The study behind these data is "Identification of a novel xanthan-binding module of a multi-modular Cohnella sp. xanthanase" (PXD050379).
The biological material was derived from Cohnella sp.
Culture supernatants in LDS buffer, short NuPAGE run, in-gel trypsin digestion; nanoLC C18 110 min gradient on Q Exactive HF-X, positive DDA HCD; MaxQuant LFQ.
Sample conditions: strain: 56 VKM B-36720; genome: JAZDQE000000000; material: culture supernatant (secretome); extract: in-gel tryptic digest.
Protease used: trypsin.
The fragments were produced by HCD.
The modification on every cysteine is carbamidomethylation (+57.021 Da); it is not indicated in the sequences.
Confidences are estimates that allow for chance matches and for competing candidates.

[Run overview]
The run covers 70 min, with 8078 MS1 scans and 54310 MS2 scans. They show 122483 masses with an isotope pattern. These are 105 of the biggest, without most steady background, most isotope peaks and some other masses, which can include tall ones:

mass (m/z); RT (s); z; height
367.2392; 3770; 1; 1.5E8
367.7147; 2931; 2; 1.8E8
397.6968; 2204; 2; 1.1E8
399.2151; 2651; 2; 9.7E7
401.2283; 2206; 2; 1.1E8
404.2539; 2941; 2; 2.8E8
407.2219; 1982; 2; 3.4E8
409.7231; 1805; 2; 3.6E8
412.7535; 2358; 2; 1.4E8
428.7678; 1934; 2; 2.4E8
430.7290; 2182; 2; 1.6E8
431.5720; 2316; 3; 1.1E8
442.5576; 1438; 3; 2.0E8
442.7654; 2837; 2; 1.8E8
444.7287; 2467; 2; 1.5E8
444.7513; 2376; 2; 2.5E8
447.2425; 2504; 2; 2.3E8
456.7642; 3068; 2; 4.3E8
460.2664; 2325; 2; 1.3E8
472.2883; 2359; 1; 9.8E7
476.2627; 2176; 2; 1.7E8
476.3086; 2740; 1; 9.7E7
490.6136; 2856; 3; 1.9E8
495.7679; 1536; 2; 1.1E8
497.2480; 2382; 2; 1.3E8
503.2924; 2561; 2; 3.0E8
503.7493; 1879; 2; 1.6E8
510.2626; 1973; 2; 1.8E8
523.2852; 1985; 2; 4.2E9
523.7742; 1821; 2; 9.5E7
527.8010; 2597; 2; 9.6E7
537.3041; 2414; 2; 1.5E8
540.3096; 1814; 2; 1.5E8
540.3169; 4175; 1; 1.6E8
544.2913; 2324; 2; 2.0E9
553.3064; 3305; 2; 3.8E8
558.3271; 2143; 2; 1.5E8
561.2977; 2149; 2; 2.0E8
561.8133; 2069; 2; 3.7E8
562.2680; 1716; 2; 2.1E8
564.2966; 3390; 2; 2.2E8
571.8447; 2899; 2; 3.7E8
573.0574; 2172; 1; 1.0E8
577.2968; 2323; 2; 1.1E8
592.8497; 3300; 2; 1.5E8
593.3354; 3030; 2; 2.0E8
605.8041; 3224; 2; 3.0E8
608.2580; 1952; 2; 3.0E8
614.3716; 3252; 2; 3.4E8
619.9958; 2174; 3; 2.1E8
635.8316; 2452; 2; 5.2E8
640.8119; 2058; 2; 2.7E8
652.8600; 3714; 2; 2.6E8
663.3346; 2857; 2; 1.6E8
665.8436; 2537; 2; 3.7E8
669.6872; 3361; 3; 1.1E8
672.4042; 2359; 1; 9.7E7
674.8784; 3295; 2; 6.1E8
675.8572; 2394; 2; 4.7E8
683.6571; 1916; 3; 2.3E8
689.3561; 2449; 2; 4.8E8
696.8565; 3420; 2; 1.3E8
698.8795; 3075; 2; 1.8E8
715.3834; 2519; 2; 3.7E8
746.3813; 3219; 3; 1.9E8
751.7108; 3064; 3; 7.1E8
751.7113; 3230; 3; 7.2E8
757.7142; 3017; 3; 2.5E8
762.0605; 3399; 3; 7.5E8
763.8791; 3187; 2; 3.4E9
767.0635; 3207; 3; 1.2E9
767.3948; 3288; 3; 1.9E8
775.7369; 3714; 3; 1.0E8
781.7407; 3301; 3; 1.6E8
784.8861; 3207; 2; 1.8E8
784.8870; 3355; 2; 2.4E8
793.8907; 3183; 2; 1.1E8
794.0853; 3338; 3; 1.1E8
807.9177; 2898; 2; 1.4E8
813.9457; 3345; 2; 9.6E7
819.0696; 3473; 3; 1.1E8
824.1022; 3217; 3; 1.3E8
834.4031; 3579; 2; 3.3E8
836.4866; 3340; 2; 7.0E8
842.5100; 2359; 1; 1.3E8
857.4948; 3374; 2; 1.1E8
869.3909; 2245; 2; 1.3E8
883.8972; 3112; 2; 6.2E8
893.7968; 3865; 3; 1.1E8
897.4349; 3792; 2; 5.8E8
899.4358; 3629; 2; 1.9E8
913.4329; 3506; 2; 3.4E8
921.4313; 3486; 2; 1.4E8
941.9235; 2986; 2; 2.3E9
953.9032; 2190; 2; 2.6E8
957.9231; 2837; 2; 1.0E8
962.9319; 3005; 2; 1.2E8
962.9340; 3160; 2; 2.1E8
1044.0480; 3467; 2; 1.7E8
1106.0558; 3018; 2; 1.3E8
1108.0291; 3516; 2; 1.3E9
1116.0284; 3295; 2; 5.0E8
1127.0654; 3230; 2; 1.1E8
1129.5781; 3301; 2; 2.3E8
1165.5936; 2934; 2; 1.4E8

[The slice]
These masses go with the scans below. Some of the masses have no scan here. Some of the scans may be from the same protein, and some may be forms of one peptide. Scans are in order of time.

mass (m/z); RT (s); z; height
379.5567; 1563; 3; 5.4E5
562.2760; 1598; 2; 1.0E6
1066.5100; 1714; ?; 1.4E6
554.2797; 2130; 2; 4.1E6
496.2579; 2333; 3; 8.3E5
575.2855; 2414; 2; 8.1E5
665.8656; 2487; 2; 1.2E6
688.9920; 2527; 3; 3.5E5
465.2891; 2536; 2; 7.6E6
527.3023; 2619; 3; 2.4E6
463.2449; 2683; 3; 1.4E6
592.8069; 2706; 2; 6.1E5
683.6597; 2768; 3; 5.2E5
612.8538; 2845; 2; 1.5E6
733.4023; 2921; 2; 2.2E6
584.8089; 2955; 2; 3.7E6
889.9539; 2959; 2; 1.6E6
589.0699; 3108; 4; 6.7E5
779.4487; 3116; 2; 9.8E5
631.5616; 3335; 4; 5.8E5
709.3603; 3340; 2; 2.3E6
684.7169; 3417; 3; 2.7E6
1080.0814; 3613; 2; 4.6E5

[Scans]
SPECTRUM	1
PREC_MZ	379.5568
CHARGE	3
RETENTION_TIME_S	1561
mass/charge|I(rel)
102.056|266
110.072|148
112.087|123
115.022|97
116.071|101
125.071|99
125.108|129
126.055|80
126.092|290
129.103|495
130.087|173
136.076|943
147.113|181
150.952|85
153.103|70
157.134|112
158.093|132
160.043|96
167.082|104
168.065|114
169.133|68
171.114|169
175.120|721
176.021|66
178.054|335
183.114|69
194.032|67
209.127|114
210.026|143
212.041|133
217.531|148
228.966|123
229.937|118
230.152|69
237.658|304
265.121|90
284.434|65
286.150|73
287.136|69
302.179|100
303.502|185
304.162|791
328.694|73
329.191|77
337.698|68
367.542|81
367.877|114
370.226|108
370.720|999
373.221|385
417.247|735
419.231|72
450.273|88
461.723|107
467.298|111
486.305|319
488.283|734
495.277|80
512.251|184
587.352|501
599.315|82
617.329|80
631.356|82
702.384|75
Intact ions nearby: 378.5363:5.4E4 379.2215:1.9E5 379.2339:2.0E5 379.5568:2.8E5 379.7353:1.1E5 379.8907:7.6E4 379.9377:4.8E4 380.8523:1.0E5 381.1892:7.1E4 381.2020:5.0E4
Top hit: KKVYEAIER picked at isotope +1 (prob. 99%)
Annotation: immonium E at 102.06, immonium R-NH3 at 112.09, b2^2 at 129.10, immonium Y at 136.08, y1-NH3 at 158.09, y1 at 175.12, y3^2 at 209.13, y2-H2O at 286.15, y2-NH3 at 287.14, y2 at 304.16, parent-H2O^3 at 373.22, y3 at 417.25, y4 at 488.28, y8-H2O^2 at 495.28, y5-H2O at 599.32, y5 at 617.33, b6-NH3 at 702.38

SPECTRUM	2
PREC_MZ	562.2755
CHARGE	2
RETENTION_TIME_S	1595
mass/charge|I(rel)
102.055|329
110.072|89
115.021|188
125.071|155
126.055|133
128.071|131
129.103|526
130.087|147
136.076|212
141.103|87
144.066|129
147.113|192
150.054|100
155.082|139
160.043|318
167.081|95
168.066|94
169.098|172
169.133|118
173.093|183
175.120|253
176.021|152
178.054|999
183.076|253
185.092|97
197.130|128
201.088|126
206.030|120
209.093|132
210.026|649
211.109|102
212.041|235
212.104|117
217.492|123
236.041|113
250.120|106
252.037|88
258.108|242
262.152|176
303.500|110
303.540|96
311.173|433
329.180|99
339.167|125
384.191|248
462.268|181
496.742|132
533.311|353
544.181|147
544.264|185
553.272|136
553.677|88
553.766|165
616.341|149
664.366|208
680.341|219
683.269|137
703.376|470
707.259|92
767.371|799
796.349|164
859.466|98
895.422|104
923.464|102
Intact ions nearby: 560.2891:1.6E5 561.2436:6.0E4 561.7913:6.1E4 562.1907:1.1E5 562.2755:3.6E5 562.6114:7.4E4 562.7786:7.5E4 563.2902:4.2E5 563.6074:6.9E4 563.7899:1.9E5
Top hit: EAGVSM(ox)ATVSR (prob. 99%)
Annotation: a1 at 102.06, a2 at 173.09, y1 at 175.12, b2-H2O at 183.08, b2 at 201.09, b3 at 258.11, y2 at 262.15, b4-H2O at 339.17, y7^2 at 384.19, y4 at 462.27, y5 at 533.31, parent-H2O^2 at 553.27, parent-NH3^2 at 553.77, y6-CH4SO at 616.34, y6 at 680.34, y7-CH4SO at 703.38, y7 at 767.37, y9-CH4SO at 859.47, y9 at 923.46

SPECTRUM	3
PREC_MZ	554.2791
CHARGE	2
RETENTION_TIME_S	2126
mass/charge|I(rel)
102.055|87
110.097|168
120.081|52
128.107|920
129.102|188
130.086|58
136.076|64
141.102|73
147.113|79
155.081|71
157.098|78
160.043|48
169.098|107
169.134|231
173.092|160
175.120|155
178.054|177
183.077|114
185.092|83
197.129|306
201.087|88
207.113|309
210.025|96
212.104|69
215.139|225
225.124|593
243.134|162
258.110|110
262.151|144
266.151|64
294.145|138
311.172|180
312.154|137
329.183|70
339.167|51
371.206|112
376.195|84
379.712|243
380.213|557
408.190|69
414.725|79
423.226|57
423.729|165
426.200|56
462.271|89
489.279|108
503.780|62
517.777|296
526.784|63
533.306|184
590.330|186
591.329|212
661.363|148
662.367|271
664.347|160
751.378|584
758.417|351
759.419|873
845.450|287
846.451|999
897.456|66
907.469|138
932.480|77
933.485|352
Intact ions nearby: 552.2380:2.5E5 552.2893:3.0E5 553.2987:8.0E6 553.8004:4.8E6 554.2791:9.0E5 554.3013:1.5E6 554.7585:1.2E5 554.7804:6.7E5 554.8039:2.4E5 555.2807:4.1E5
Compared with scan 2, this peptide measures about 15.99 Da lighter. The peaks in common include scan 2's b2, b3, y1, y2, y4 and y5. Shifted by that mass, divided by the ion's charge: scan 2's y6 to 664.35, y7 to 751.38, y7^2 to 376.20, y9 to 907.47.
Top hit: EAGVSMATVSR (prob. 99%)
Annotation: a1 at 102.06, a2 at 173.09, y1 at 175.12, b2-H2O at 183.08, b2 at 201.09, b3 at 258.11, y2 at 262.15, b4-H2O at 339.17, y7^2 at 376.20, b5-H2O at 426.20, y4 at 462.27, y5 at 533.31, y6 at 664.35, y7 at 751.38, y9 at 907.47

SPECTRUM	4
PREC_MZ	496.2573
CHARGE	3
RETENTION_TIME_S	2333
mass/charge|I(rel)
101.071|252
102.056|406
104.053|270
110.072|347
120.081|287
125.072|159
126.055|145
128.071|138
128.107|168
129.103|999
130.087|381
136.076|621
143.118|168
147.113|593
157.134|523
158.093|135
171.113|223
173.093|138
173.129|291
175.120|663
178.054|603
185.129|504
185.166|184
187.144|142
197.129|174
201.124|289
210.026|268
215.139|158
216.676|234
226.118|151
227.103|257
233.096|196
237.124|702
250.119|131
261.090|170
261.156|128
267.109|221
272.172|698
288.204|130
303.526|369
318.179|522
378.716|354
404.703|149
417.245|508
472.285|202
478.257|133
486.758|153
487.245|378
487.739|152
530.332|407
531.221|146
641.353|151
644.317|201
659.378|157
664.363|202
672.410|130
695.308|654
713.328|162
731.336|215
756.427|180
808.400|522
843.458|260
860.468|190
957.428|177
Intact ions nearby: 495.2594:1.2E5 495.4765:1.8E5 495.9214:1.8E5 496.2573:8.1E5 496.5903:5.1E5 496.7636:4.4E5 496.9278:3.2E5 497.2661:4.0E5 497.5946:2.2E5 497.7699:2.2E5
Top hit: unidentified

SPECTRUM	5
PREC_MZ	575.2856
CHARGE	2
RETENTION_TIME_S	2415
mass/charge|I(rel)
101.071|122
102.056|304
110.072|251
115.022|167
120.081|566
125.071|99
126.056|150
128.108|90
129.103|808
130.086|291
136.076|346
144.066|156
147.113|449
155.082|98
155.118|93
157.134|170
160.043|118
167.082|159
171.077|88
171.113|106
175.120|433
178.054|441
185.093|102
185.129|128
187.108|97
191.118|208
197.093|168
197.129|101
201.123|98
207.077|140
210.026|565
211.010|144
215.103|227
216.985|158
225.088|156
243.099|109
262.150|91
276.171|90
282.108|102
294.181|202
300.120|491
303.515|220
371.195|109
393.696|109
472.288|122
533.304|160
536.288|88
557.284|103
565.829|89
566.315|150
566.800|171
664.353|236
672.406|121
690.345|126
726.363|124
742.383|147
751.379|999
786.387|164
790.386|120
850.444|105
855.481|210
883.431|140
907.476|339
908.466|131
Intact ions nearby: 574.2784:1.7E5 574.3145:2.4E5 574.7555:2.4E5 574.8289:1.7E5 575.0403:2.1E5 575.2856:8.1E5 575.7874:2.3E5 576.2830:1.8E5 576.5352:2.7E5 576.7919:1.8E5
Against scan 3, the neutral mass is about 42.01 Da heavier. The peaks in common include that scan's y1, y2, y5, y6, y7 and y9. Shifted by that mass: that scan's b2 to 243.10, b3 to 300.12.
Top hit: (ac)-EAGVSMATVSR (prob. 60%); or another sequence or form (prob. 40%)
Annotation: immonium E at 102.06, a1 at 144.07, y1 at 175.12, a2 at 215.10, b2-H2O at 225.09, b2 at 243.10, y2 at 262.15, b3-H2O at 282.11, b3 at 300.12, y5 at 533.30, y6 at 664.35, y7 at 751.38, y8 at 850.44, y9 at 907.48

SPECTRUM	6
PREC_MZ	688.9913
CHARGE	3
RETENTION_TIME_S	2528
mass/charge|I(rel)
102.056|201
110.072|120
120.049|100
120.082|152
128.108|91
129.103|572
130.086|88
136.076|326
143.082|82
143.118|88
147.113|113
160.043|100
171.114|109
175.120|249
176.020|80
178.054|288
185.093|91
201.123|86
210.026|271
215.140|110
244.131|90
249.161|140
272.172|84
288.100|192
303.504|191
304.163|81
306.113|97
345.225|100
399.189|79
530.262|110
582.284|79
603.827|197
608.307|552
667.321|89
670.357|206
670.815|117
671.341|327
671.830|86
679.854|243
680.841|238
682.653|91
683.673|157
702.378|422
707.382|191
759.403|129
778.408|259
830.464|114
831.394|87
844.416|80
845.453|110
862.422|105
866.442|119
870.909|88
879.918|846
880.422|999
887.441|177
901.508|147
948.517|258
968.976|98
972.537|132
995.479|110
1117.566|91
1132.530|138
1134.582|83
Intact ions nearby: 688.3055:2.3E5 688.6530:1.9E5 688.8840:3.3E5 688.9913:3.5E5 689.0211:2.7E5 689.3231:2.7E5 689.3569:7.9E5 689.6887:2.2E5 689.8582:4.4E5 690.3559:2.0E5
Top hit: GTM(ox)PSVDIDHETAAYDAVR picked at isotope +1 (prob. 90%)
Annotation: immonium E at 102.06, immonium H at 110.07, immonium Y at 136.08, y1 at 175.12, TAA internal at 244.13, b3-H2O at 288.10, b3 at 306.11, y3 at 345.23, PSVD internal at 399.19, parent-CH4SO^3 at 667.32, y12-H2O^2 at 671.83, y12^2 at 680.84, parent-H2O^3 at 682.65, y15^2 at 831.39, y8 at 866.44, y16-H2O^2 at 870.91, y16^2 at 879.92, y16^2 isotope at 880.42, y9 at 995.48, y10 at 1132.53

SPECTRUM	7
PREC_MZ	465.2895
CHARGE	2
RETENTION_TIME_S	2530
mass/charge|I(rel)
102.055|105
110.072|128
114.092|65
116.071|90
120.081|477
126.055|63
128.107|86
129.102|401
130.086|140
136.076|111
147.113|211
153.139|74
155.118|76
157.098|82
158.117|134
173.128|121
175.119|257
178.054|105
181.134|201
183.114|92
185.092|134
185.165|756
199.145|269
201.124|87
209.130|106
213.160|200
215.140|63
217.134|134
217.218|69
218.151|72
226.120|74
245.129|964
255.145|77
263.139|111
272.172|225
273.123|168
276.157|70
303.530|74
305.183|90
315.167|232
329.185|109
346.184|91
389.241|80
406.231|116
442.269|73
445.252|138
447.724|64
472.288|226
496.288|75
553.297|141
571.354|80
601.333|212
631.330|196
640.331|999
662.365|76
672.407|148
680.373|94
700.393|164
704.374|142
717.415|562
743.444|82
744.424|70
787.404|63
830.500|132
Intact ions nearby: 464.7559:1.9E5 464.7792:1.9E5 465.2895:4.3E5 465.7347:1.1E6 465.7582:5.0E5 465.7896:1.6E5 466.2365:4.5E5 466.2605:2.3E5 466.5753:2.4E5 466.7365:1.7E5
Top hit: VINTLLEK (prob. 80%); or another sequence or form (prob. 20%)
Annotation: immonium E at 102.06, y1-H2O at 129.10, y1-NH3 at 130.09, y1 at 147.11, a2 at 185.17, b2 at 213.16, y2 at 276.16, INT internal at 329.19, y3 at 389.24, INTL internal at 442.27, y6-NH3 at 700.39, y6 at 717.42, y7 at 830.50

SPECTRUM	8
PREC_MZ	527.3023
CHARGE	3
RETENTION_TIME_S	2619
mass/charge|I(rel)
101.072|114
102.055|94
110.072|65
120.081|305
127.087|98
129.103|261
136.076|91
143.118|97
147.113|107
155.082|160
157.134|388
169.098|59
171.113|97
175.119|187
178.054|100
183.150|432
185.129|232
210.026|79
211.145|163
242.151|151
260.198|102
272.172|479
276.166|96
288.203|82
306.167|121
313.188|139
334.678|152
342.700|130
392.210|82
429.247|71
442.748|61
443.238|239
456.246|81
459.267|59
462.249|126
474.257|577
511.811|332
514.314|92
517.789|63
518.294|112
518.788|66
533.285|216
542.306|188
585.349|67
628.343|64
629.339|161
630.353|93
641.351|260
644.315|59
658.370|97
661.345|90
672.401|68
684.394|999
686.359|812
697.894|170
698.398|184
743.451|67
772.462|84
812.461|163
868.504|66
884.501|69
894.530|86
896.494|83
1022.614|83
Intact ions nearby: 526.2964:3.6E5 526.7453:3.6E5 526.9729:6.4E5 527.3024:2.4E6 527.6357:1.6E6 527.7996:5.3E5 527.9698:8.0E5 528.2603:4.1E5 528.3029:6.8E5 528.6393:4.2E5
Top hit: RTGAGVSGPIPLPTEK (prob. 99%)
Annotation: immonium E at 102.06, y1-H2O at 129.10, y1 at 147.11, b7-H2O^2 at 306.17, b8-H2O^2 at 334.68, y6^2 at 342.70, b9^2 at 392.21, b5 at 443.24, y4-H2O at 456.25, y4 at 474.26, a6 at 514.31, b6 at 542.31, b7 at 629.34, y6 at 684.39, b8 at 686.36, a10 at 868.50, y8 at 894.53, b10 at 896.49

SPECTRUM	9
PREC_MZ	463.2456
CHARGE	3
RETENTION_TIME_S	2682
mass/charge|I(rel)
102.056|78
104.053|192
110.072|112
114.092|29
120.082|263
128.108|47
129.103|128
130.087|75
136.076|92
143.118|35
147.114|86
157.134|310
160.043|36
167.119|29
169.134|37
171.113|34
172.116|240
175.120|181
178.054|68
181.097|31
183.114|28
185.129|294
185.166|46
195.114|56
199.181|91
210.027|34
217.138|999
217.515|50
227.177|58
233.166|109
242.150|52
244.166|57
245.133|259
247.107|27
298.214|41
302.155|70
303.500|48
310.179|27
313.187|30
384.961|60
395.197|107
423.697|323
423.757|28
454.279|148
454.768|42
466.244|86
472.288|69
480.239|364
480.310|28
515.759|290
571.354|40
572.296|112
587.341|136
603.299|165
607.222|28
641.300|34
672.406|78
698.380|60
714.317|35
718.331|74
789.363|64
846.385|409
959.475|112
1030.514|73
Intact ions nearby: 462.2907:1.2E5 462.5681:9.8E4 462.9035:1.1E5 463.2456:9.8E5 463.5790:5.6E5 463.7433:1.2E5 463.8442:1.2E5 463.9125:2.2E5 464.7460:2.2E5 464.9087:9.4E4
Top hit: MIIAIGADHAGYR (prob. 99%)
Annotation: immonium M at 104.05, immonium H at 110.07, immonium Y at 136.08, IG-CO internal at 143.12, IA-CO internal at 157.13, IG internal at 171.11, y1 at 175.12, IA internal at 185.13, II-CO internal at 199.18, a2 at 217.14, II internal at 227.18, AIG internal at 242.15, b2 at 245.13, IIA internal at 298.21, y5^2 at 302.16, AIGA internal at 313.19, y8^2 at 423.70, y4 at 466.24, y9^2 at 480.24, y10^2 at 515.76, y11^2 at 572.30, y5 at 603.30, y6 at 718.33, y7 at 789.36, y8 at 846.39, y9 at 959.48, y10 at 1030.51

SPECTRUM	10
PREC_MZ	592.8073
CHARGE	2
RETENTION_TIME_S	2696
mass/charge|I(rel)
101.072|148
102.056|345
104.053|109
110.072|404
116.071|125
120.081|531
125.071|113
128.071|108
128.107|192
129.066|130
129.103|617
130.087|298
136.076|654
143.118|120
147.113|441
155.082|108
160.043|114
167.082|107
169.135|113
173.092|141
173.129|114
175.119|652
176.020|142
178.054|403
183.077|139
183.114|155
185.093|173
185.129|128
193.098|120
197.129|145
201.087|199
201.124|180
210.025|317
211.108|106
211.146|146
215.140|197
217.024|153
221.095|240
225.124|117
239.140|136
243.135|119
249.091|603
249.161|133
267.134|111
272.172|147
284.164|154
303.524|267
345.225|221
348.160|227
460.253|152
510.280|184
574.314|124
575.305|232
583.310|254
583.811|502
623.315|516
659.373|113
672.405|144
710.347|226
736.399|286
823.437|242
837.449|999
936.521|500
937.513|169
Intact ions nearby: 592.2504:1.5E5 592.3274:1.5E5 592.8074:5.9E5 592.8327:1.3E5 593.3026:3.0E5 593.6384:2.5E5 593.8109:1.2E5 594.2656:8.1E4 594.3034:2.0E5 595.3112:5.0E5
Top hit: M(ox)TVTIYDVAR (prob. 99%)
Annotation: immonium M at 104.05, immonium Y at 136.08, y1 at 175.12, b2-CH4SO at 185.09, a2 at 221.10, b2 at 249.09, y3 at 345.23, b3 at 348.16, y4 at 460.25, y9-H2O^2 at 510.28, y5 at 623.32, y6 at 736.40, y7 at 837.45, y8 at 936.52

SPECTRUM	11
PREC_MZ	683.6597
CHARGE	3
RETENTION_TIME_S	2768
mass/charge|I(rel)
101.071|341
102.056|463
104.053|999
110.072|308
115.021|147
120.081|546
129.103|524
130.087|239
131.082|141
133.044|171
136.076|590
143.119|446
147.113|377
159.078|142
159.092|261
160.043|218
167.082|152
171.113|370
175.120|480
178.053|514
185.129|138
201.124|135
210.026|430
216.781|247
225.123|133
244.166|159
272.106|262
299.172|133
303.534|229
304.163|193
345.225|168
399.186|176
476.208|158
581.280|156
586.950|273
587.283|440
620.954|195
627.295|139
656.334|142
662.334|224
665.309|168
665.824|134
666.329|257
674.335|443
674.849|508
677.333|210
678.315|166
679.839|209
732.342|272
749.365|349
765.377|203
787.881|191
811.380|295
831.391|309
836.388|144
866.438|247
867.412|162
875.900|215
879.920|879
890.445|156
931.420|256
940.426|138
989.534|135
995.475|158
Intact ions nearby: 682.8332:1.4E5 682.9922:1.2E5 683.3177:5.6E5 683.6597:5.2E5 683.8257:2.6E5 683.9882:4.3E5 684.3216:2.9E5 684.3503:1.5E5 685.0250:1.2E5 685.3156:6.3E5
Top hit: GTMPSVDIDHETAAYDAVR picked at isotope +1 (prob. 99%)
Annotation: immonium E at 102.06, immonium M at 104.05, immonium H at 110.07, a2 at 131.08, immonium Y at 136.08, b2 at 159.08, y1 at 175.12, b3-H2O at 272.11, y3 at 345.23, PSVD internal at 399.19, y16^3 at 586.95, y16^3 isotope at 587.28, y6-NH3 at 677.33, y7 at 765.38, y14^2 at 787.88, y15^2 at 831.39, y8 at 866.44, y16^2 at 879.92, y9 at 995.48

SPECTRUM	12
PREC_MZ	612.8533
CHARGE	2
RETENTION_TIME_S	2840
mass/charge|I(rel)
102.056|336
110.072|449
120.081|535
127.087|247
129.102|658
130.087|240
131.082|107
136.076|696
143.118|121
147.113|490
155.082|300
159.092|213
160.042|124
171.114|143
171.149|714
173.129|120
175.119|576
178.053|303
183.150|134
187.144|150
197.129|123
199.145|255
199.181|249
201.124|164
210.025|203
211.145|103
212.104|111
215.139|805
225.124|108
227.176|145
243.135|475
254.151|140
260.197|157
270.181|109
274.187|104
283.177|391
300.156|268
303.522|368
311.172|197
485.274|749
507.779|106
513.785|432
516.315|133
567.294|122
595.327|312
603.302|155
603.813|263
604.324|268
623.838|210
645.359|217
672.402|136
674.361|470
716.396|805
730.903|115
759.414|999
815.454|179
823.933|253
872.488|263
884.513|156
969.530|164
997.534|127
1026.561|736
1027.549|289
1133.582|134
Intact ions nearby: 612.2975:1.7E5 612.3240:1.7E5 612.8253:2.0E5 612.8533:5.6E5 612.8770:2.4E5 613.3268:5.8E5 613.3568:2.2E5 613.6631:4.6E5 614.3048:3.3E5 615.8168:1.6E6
Top hit: VVGPGVAEEIVR (prob. 99%)
Annotation: immonium E at 102.06, a2 at 171.15, y1 at 175.12, b2 at 199.15, GPG internal at 212.10, VGP internal at 254.15, y2 at 274.19, VAE internal at 300.16, VGPG internal at 311.17, y9^2 at 485.27, y10^2 at 513.79, y4 at 516.32, y5 at 645.36, y6 at 716.40, y8 at 872.49, y9 at 969.53, y10 at 1026.56

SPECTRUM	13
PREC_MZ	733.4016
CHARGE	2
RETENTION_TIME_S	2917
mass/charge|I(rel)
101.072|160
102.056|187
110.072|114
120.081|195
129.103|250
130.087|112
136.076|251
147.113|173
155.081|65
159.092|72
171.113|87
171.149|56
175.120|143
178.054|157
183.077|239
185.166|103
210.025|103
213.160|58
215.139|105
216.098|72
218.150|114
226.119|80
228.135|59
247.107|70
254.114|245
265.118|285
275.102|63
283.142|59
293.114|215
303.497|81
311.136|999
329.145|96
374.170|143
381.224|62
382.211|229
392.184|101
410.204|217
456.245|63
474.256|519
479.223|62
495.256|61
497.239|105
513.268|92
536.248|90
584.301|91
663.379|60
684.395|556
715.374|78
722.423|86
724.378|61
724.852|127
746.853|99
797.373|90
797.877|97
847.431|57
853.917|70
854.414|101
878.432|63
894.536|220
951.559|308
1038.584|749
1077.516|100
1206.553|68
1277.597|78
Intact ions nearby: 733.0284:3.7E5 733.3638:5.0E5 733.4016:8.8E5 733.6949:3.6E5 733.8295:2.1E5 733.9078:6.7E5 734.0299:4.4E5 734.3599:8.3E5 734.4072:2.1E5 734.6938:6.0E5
Top hit: (ac)-TGAGVSGPIPLPTEK (prob. 40%); or another sequence or form (prob. 60%)
Annotation: immonium E at 102.06, y1-H2O at 129.10, y1-NH3 at 130.09, y1 at 147.11, GP internal at 155.08, b2-H2O at 183.08, AGV internal at 228.14, b3-H2O at 254.11, b4-H2O at 311.14, b4 at 329.15, b5-H2O at 410.20, y4-H2O at 456.25, y4 at 474.26, b6-H2O at 497.24, y6 at 684.40, y8 at 894.54, y9 at 951.56, y10 at 1038.58

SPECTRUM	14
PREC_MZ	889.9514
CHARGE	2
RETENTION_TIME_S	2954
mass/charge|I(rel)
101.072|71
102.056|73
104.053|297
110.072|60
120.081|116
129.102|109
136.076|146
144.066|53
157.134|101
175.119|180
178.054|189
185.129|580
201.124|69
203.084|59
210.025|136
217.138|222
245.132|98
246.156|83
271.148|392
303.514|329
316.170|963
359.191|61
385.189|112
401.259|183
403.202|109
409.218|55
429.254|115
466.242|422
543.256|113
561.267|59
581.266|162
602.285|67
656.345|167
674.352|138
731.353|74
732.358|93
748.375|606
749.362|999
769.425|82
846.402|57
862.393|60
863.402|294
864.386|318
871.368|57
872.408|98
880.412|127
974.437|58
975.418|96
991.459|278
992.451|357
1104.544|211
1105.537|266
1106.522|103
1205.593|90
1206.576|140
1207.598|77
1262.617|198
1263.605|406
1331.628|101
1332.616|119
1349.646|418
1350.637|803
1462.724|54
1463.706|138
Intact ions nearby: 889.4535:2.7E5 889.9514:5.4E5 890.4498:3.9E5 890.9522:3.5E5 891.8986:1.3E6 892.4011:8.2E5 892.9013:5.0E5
Top hit: IAMISGTLQDPAN(deam)GYAR (prob. 90%)
Annotation: immonium Q at 101.07, immonium M at 104.05, immonium Y at 136.08, a2 at 157.13, y1 at 175.12, b2 at 185.13, IS internal at 201.12, AM internal at 203.08, MI-CO internal at 217.14, MI internal at 245.13, y2 at 246.16, b3 at 316.17, ISGT internal at 359.19, a4 at 401.26, AMIS internal at 403.20, y3 at 409.22, b4 at 429.25, y4 at 466.24, y5 at 581.27, b7-H2O at 656.35, b7 at 674.35, y14^2 at 732.36, y7 at 749.36, b8-H2O at 769.43, y8 at 864.39, y9-H2O at 974.44, y9-NH3 at 975.42, y9 at 992.45, y10 at 1105.54, y11 at 1206.58, y12 at 1263.61, y13-H2O at 1332.62, y13 at 1350.64, y14 at 1463.71

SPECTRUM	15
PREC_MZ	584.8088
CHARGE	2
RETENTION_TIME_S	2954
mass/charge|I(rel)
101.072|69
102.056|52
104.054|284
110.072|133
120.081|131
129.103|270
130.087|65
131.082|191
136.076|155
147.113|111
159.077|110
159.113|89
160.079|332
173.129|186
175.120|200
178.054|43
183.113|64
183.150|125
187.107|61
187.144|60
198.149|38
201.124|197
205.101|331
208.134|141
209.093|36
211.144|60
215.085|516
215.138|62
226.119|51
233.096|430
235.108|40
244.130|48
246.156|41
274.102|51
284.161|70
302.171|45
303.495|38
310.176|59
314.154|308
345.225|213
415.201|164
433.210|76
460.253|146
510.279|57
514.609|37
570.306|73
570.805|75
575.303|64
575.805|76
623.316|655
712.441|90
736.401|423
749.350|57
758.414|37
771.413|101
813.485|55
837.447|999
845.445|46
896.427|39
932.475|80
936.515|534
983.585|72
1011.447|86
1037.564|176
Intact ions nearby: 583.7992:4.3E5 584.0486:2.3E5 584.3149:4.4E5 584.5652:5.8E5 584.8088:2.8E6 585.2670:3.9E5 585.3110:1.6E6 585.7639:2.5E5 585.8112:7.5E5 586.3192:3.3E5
Against scan 10, the neutral mass is about 16.00 Da lighter. Recurring here: scan 10's y1, y3, y4, y5, y6, y7 and y8. Moved by the same mass: that scan's b2 to 233.10.
Top hit: MTVTIYDVAR (prob. 99%)
Annotation: immonium M at 104.05, immonium Y at 136.08, TV-CO internal at 173.13, y1 at 175.12, TV-H2O internal at 183.11, TI-CO internal at 187.14, TV internal at 201.12, a2 at 205.10, b2-H2O at 215.09, TI internal at 215.14, b2 at 233.10, y2 at 246.16, TVT-H2O internal at 284.16, TVT internal at 302.17, b3-H2O at 314.15, y3 at 345.23, b4-H2O at 415.20, b4 at 433.21, y4 at 460.25, y9-H2O^2 at 510.28, parent-H2O^2 at 575.81, y5 at 623.32, y6 at 736.40, y7 at 837.45, y8 at 936.52, y9 at 1037.56

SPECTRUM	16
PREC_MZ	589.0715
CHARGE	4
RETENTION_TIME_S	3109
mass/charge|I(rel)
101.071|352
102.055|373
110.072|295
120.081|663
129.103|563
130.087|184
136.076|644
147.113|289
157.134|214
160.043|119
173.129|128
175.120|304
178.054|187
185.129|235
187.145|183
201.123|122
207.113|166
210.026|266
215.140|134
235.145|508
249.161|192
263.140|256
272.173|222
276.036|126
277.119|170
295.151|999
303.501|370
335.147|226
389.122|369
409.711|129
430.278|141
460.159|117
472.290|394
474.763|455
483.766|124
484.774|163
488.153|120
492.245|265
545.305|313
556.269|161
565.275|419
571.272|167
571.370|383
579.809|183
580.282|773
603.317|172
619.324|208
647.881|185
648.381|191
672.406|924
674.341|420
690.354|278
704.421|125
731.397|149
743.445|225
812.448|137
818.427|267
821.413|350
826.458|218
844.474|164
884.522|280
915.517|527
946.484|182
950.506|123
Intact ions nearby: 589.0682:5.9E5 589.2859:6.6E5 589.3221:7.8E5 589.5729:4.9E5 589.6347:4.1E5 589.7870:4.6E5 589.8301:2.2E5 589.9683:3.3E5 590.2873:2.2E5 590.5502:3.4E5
Top hit: IALKLDALGVHYIEGGNPGSNSK (prob. 85%); or another sequence or form (prob. 15%)
Annotation: immonium E at 102.06, immonium H at 110.07, y1-H2O at 129.10, y1-NH3 at 130.09, immonium Y at 136.08, y1 at 147.11, a2 at 157.13, b2 at 185.13, y6^2 at 295.15, y5 at 492.25, b12^2 at 647.88, b12^2 isotope at 648.38, b13^2 at 704.42

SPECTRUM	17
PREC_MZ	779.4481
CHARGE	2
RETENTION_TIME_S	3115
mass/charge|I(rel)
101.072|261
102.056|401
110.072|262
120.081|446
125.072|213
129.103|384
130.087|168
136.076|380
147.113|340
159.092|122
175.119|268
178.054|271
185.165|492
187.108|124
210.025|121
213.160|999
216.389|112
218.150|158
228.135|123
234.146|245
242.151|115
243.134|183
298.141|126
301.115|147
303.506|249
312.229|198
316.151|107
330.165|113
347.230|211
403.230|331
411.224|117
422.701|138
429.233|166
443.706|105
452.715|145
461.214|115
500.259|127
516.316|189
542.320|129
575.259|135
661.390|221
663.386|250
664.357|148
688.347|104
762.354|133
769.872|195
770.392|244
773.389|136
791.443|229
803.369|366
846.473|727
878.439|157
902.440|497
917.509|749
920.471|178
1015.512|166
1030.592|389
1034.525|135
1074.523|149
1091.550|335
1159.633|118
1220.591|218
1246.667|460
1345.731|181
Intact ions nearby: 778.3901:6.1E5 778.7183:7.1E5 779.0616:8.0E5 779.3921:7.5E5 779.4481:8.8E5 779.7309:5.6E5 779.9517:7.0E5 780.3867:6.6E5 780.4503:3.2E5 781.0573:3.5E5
Top hit: VLVSELAGQSNILSK (prob. 99%)
Annotation: immonium Q at 101.07, immonium E at 102.06, y1-H2O at 129.10, y1-NH3 at 130.09, y1 at 147.11, a2 at 185.17, b2 at 213.16, y2 at 234.15, LAG internal at 242.15, VSE-H2O internal at 298.14, b3 at 312.23, VSE internal at 316.15, SEL internal at 330.17, y3 at 347.23, LVSE internal at 429.23, y6 at 661.39, y8 at 846.47, y9 at 917.51, y10 at 1030.59, y11 at 1159.63, y12 at 1246.67, y13 at 1345.73

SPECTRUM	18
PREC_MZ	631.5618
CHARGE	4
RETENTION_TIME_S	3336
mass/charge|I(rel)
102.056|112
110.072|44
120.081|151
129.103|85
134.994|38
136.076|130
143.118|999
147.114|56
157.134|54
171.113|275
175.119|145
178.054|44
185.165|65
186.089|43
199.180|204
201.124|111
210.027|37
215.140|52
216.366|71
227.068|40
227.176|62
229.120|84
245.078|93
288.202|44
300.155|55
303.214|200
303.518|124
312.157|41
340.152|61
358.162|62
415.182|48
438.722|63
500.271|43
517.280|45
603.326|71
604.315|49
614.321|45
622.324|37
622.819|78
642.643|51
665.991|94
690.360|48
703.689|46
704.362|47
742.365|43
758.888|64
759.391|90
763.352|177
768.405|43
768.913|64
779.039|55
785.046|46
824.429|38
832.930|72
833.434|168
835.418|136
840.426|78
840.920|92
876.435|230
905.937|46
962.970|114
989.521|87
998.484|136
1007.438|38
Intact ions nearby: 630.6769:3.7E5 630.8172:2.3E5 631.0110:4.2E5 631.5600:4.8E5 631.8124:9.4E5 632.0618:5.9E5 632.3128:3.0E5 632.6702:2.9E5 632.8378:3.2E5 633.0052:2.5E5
Top hit: GIEDIANMYHYNIILCNADKR (prob. 99%)
Annotation: immonium E at 102.06, immonium H at 110.07, immonium Y at 136.08, a2 at 143.12, b2 at 171.11, y1 at 175.12, AN internal at 186.09, II-CO internal at 199.18, DI-CO internal at 201.12, ED-H2O internal at 227.07, II internal at 227.18, DI internal at 229.12, ED internal at 245.08, b3 at 300.16, y2 at 303.21, IED-H2O internal at 340.15, IED internal at 358.16, b4 at 415.18, y7^2 at 438.72, y5 at 603.33, y16^3 at 665.99, y11^2 at 690.36, y17^3 at 703.69, y12^2 at 758.89, y12^2 isotope at 759.39, y6 at 763.35, y19^3 at 785.05, y13^2 at 840.43, y7 at 876.44, y14^2 at 905.94, y15^2 at 962.97, y8 at 989.52, y16^2 at 998.48

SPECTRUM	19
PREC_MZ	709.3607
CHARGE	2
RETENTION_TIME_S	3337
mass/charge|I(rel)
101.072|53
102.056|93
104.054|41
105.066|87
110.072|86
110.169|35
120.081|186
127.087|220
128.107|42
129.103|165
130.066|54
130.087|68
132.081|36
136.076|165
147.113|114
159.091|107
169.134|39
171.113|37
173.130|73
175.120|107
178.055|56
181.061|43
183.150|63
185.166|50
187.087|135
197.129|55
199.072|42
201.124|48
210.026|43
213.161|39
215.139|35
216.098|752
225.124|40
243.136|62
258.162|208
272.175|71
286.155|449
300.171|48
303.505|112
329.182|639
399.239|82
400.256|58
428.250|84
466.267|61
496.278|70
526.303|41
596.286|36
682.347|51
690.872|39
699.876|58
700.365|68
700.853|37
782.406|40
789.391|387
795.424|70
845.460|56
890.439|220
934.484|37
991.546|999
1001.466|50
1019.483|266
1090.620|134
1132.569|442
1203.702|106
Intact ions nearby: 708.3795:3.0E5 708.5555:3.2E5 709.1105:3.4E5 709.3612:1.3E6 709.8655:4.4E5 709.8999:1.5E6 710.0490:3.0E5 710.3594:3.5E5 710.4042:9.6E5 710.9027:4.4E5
Top hit: no confident match

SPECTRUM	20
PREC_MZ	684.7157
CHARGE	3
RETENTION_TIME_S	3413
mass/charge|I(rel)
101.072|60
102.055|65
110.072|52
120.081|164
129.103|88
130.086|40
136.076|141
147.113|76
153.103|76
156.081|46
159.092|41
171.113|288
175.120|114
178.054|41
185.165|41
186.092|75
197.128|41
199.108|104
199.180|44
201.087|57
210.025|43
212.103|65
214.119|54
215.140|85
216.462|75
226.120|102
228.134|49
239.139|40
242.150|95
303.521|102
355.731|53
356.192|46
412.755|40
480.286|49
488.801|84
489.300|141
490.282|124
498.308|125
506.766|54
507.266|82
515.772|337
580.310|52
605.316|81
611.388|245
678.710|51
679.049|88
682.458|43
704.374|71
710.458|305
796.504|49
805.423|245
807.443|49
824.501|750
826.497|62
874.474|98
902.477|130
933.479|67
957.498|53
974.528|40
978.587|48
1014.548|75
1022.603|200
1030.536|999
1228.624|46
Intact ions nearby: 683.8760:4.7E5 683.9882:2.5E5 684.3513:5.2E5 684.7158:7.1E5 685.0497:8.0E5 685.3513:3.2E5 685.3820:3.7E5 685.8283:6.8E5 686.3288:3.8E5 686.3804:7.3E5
Top hit: RLIDIVNPTPQTVDALMR (prob. 99%)
Annotation: immonium Q at 101.07, PT-CO internal at 171.11, y1 at 175.12, PT internal at 199.11, NP internal at 212.10, VN internal at 214.12, PQ internal at 226.12, b6^2 at 355.73, b7^2 at 412.76, b4-H2O at 480.29, y4 at 490.28, b4 at 498.31, y9-H2O^2 at 506.77, y9-NH3^2 at 507.27, y9^2 at 515.77, y5 at 605.32, b5 at 611.39, parent-H2O^3 at 678.71, parent-NH3^3 at 679.05, a6 at 682.46, y6 at 704.37, b6 at 710.46, a7 at 796.50, y7 at 805.42, b7 at 824.50, y8 at 933.48, b9 at 1022.60, y9 at 1030.54, y11 at 1228.62

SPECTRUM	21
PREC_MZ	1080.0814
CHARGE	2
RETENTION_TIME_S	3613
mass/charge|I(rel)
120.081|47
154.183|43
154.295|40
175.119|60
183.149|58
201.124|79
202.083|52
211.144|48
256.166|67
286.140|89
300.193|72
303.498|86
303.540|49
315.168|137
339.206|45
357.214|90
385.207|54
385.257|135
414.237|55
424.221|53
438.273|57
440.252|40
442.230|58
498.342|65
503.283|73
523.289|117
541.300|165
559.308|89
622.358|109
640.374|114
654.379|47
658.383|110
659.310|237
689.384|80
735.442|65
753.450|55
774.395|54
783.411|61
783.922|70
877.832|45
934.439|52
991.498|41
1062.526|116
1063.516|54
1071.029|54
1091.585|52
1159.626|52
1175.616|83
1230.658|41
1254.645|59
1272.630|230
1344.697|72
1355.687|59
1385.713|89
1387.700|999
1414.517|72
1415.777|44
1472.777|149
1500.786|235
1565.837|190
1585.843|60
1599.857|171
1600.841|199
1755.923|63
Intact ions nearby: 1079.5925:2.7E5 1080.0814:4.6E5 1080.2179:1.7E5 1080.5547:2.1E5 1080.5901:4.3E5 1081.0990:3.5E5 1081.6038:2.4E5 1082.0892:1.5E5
Top hit: TTTVGVVIPDIANANFAEVAR picked at isotope +1 (prob. 90%)
Annotation: immonium F at 120.08, y1 at 175.12, IP-CO internal at 183.15, TV internal at 201.12, IP internal at 211.14, VGV internal at 256.17, b3-H2O at 286.14, TVGV internal at 357.21, b4-H2O at 385.21, b5-H2O at 442.23, b6-H2O at 541.30, b6 at 559.31, b7-H2O at 640.37, b7 at 658.38, b8-H2O at 753.45, y9 at 991.50, y10 at 1062.53, y11 at 1175.62, y12-H2O at 1272.63, y13 at 1387.70, y14 at 1500.79, y15 at 1599.86, y17 at 1755.92

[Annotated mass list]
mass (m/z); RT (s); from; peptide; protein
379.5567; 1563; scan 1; KKVYEAIER picked at isotope +1; ccpA
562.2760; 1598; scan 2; EAGVSM(ox)ATVSR; ccpA
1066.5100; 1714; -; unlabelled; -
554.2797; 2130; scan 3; EAGVSMATVSR; ccpA
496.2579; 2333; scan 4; unlabelled; -
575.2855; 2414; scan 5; (ac)-EAGVSMATVSR (uncertain); ccpA, if the peptide is right
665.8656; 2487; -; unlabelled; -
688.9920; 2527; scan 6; GTM(ox)PSVDIDHETAAYDAVR picked at isotope +1; ccpA
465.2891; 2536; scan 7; VINTLLEK (uncertain); ccpA, if the peptide is right
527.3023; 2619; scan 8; RTGAGVSGPIPLPTEK; rpsJ
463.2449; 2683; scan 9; MIIAIGADHAGYR; rpiB
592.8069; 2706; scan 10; M(ox)TVTIYDVAR; ccpA
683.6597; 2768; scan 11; GTMPSVDIDHETAAYDAVR picked at isotope +1; ccpA
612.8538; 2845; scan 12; VVGPGVAEEIVR; rpiB
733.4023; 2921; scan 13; (ac)-TGAGVSGPIPLPTEK (only a guess); rpsJ, if the peptide is right
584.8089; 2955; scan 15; MTVTIYDVAR; ccpA
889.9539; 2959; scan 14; IAMISGTLQDPAN(deam)GYAR; ccpA
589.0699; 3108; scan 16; IALKLDALGVHYIEGGNPGSNSK; a variant or close relative of cimA
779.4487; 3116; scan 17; VLVSELAGQSNILSK; cimA
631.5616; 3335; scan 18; GIEDIANMYHYNIILCNADKR; ccpA
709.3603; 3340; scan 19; unlabelled; -
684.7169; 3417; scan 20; RLIDIVNPTPQTVDALMR; rpsJ
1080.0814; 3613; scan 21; TTTVGVVIPDIANANFAEVAR picked at isotope +1; ccpA

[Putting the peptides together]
- Scans 1, 2, 3, 6, 10, 11, 14, 15, 18 and 21: 7 peptides of Catabolite control protein A (ccpA, A0ABT6TI11, Cohnella hashimotonis). These scans cover residues 1-21, 35-43, 60-101, 152-170 and 180-196 of its 335 residues. Scans 5 and 7 may belong here too.
- Scans 8 and 20: 2 peptides of Small ribosomal subunit protein uS10 (rpsJ, A0ABT6TBP9, Cohnella hashimotonis). These scans cover residues 31-46 and 72-89 of its 102 residues. Scan 13 may belong here too.
- Scans 9 and 12: 2 peptides of Ribose 5-phosphate isomerase B (rpiB, A0ABT6TTQ2, Cohnella hashimotonis). These scans cover residues 1-13 and 110-121 of its 152 residues.
- Scans 16 and 17: 2 peptides of Citramalate synthase (cimA, A0ABT6TF71, Cohnella hashimotonis) or of its close relatives.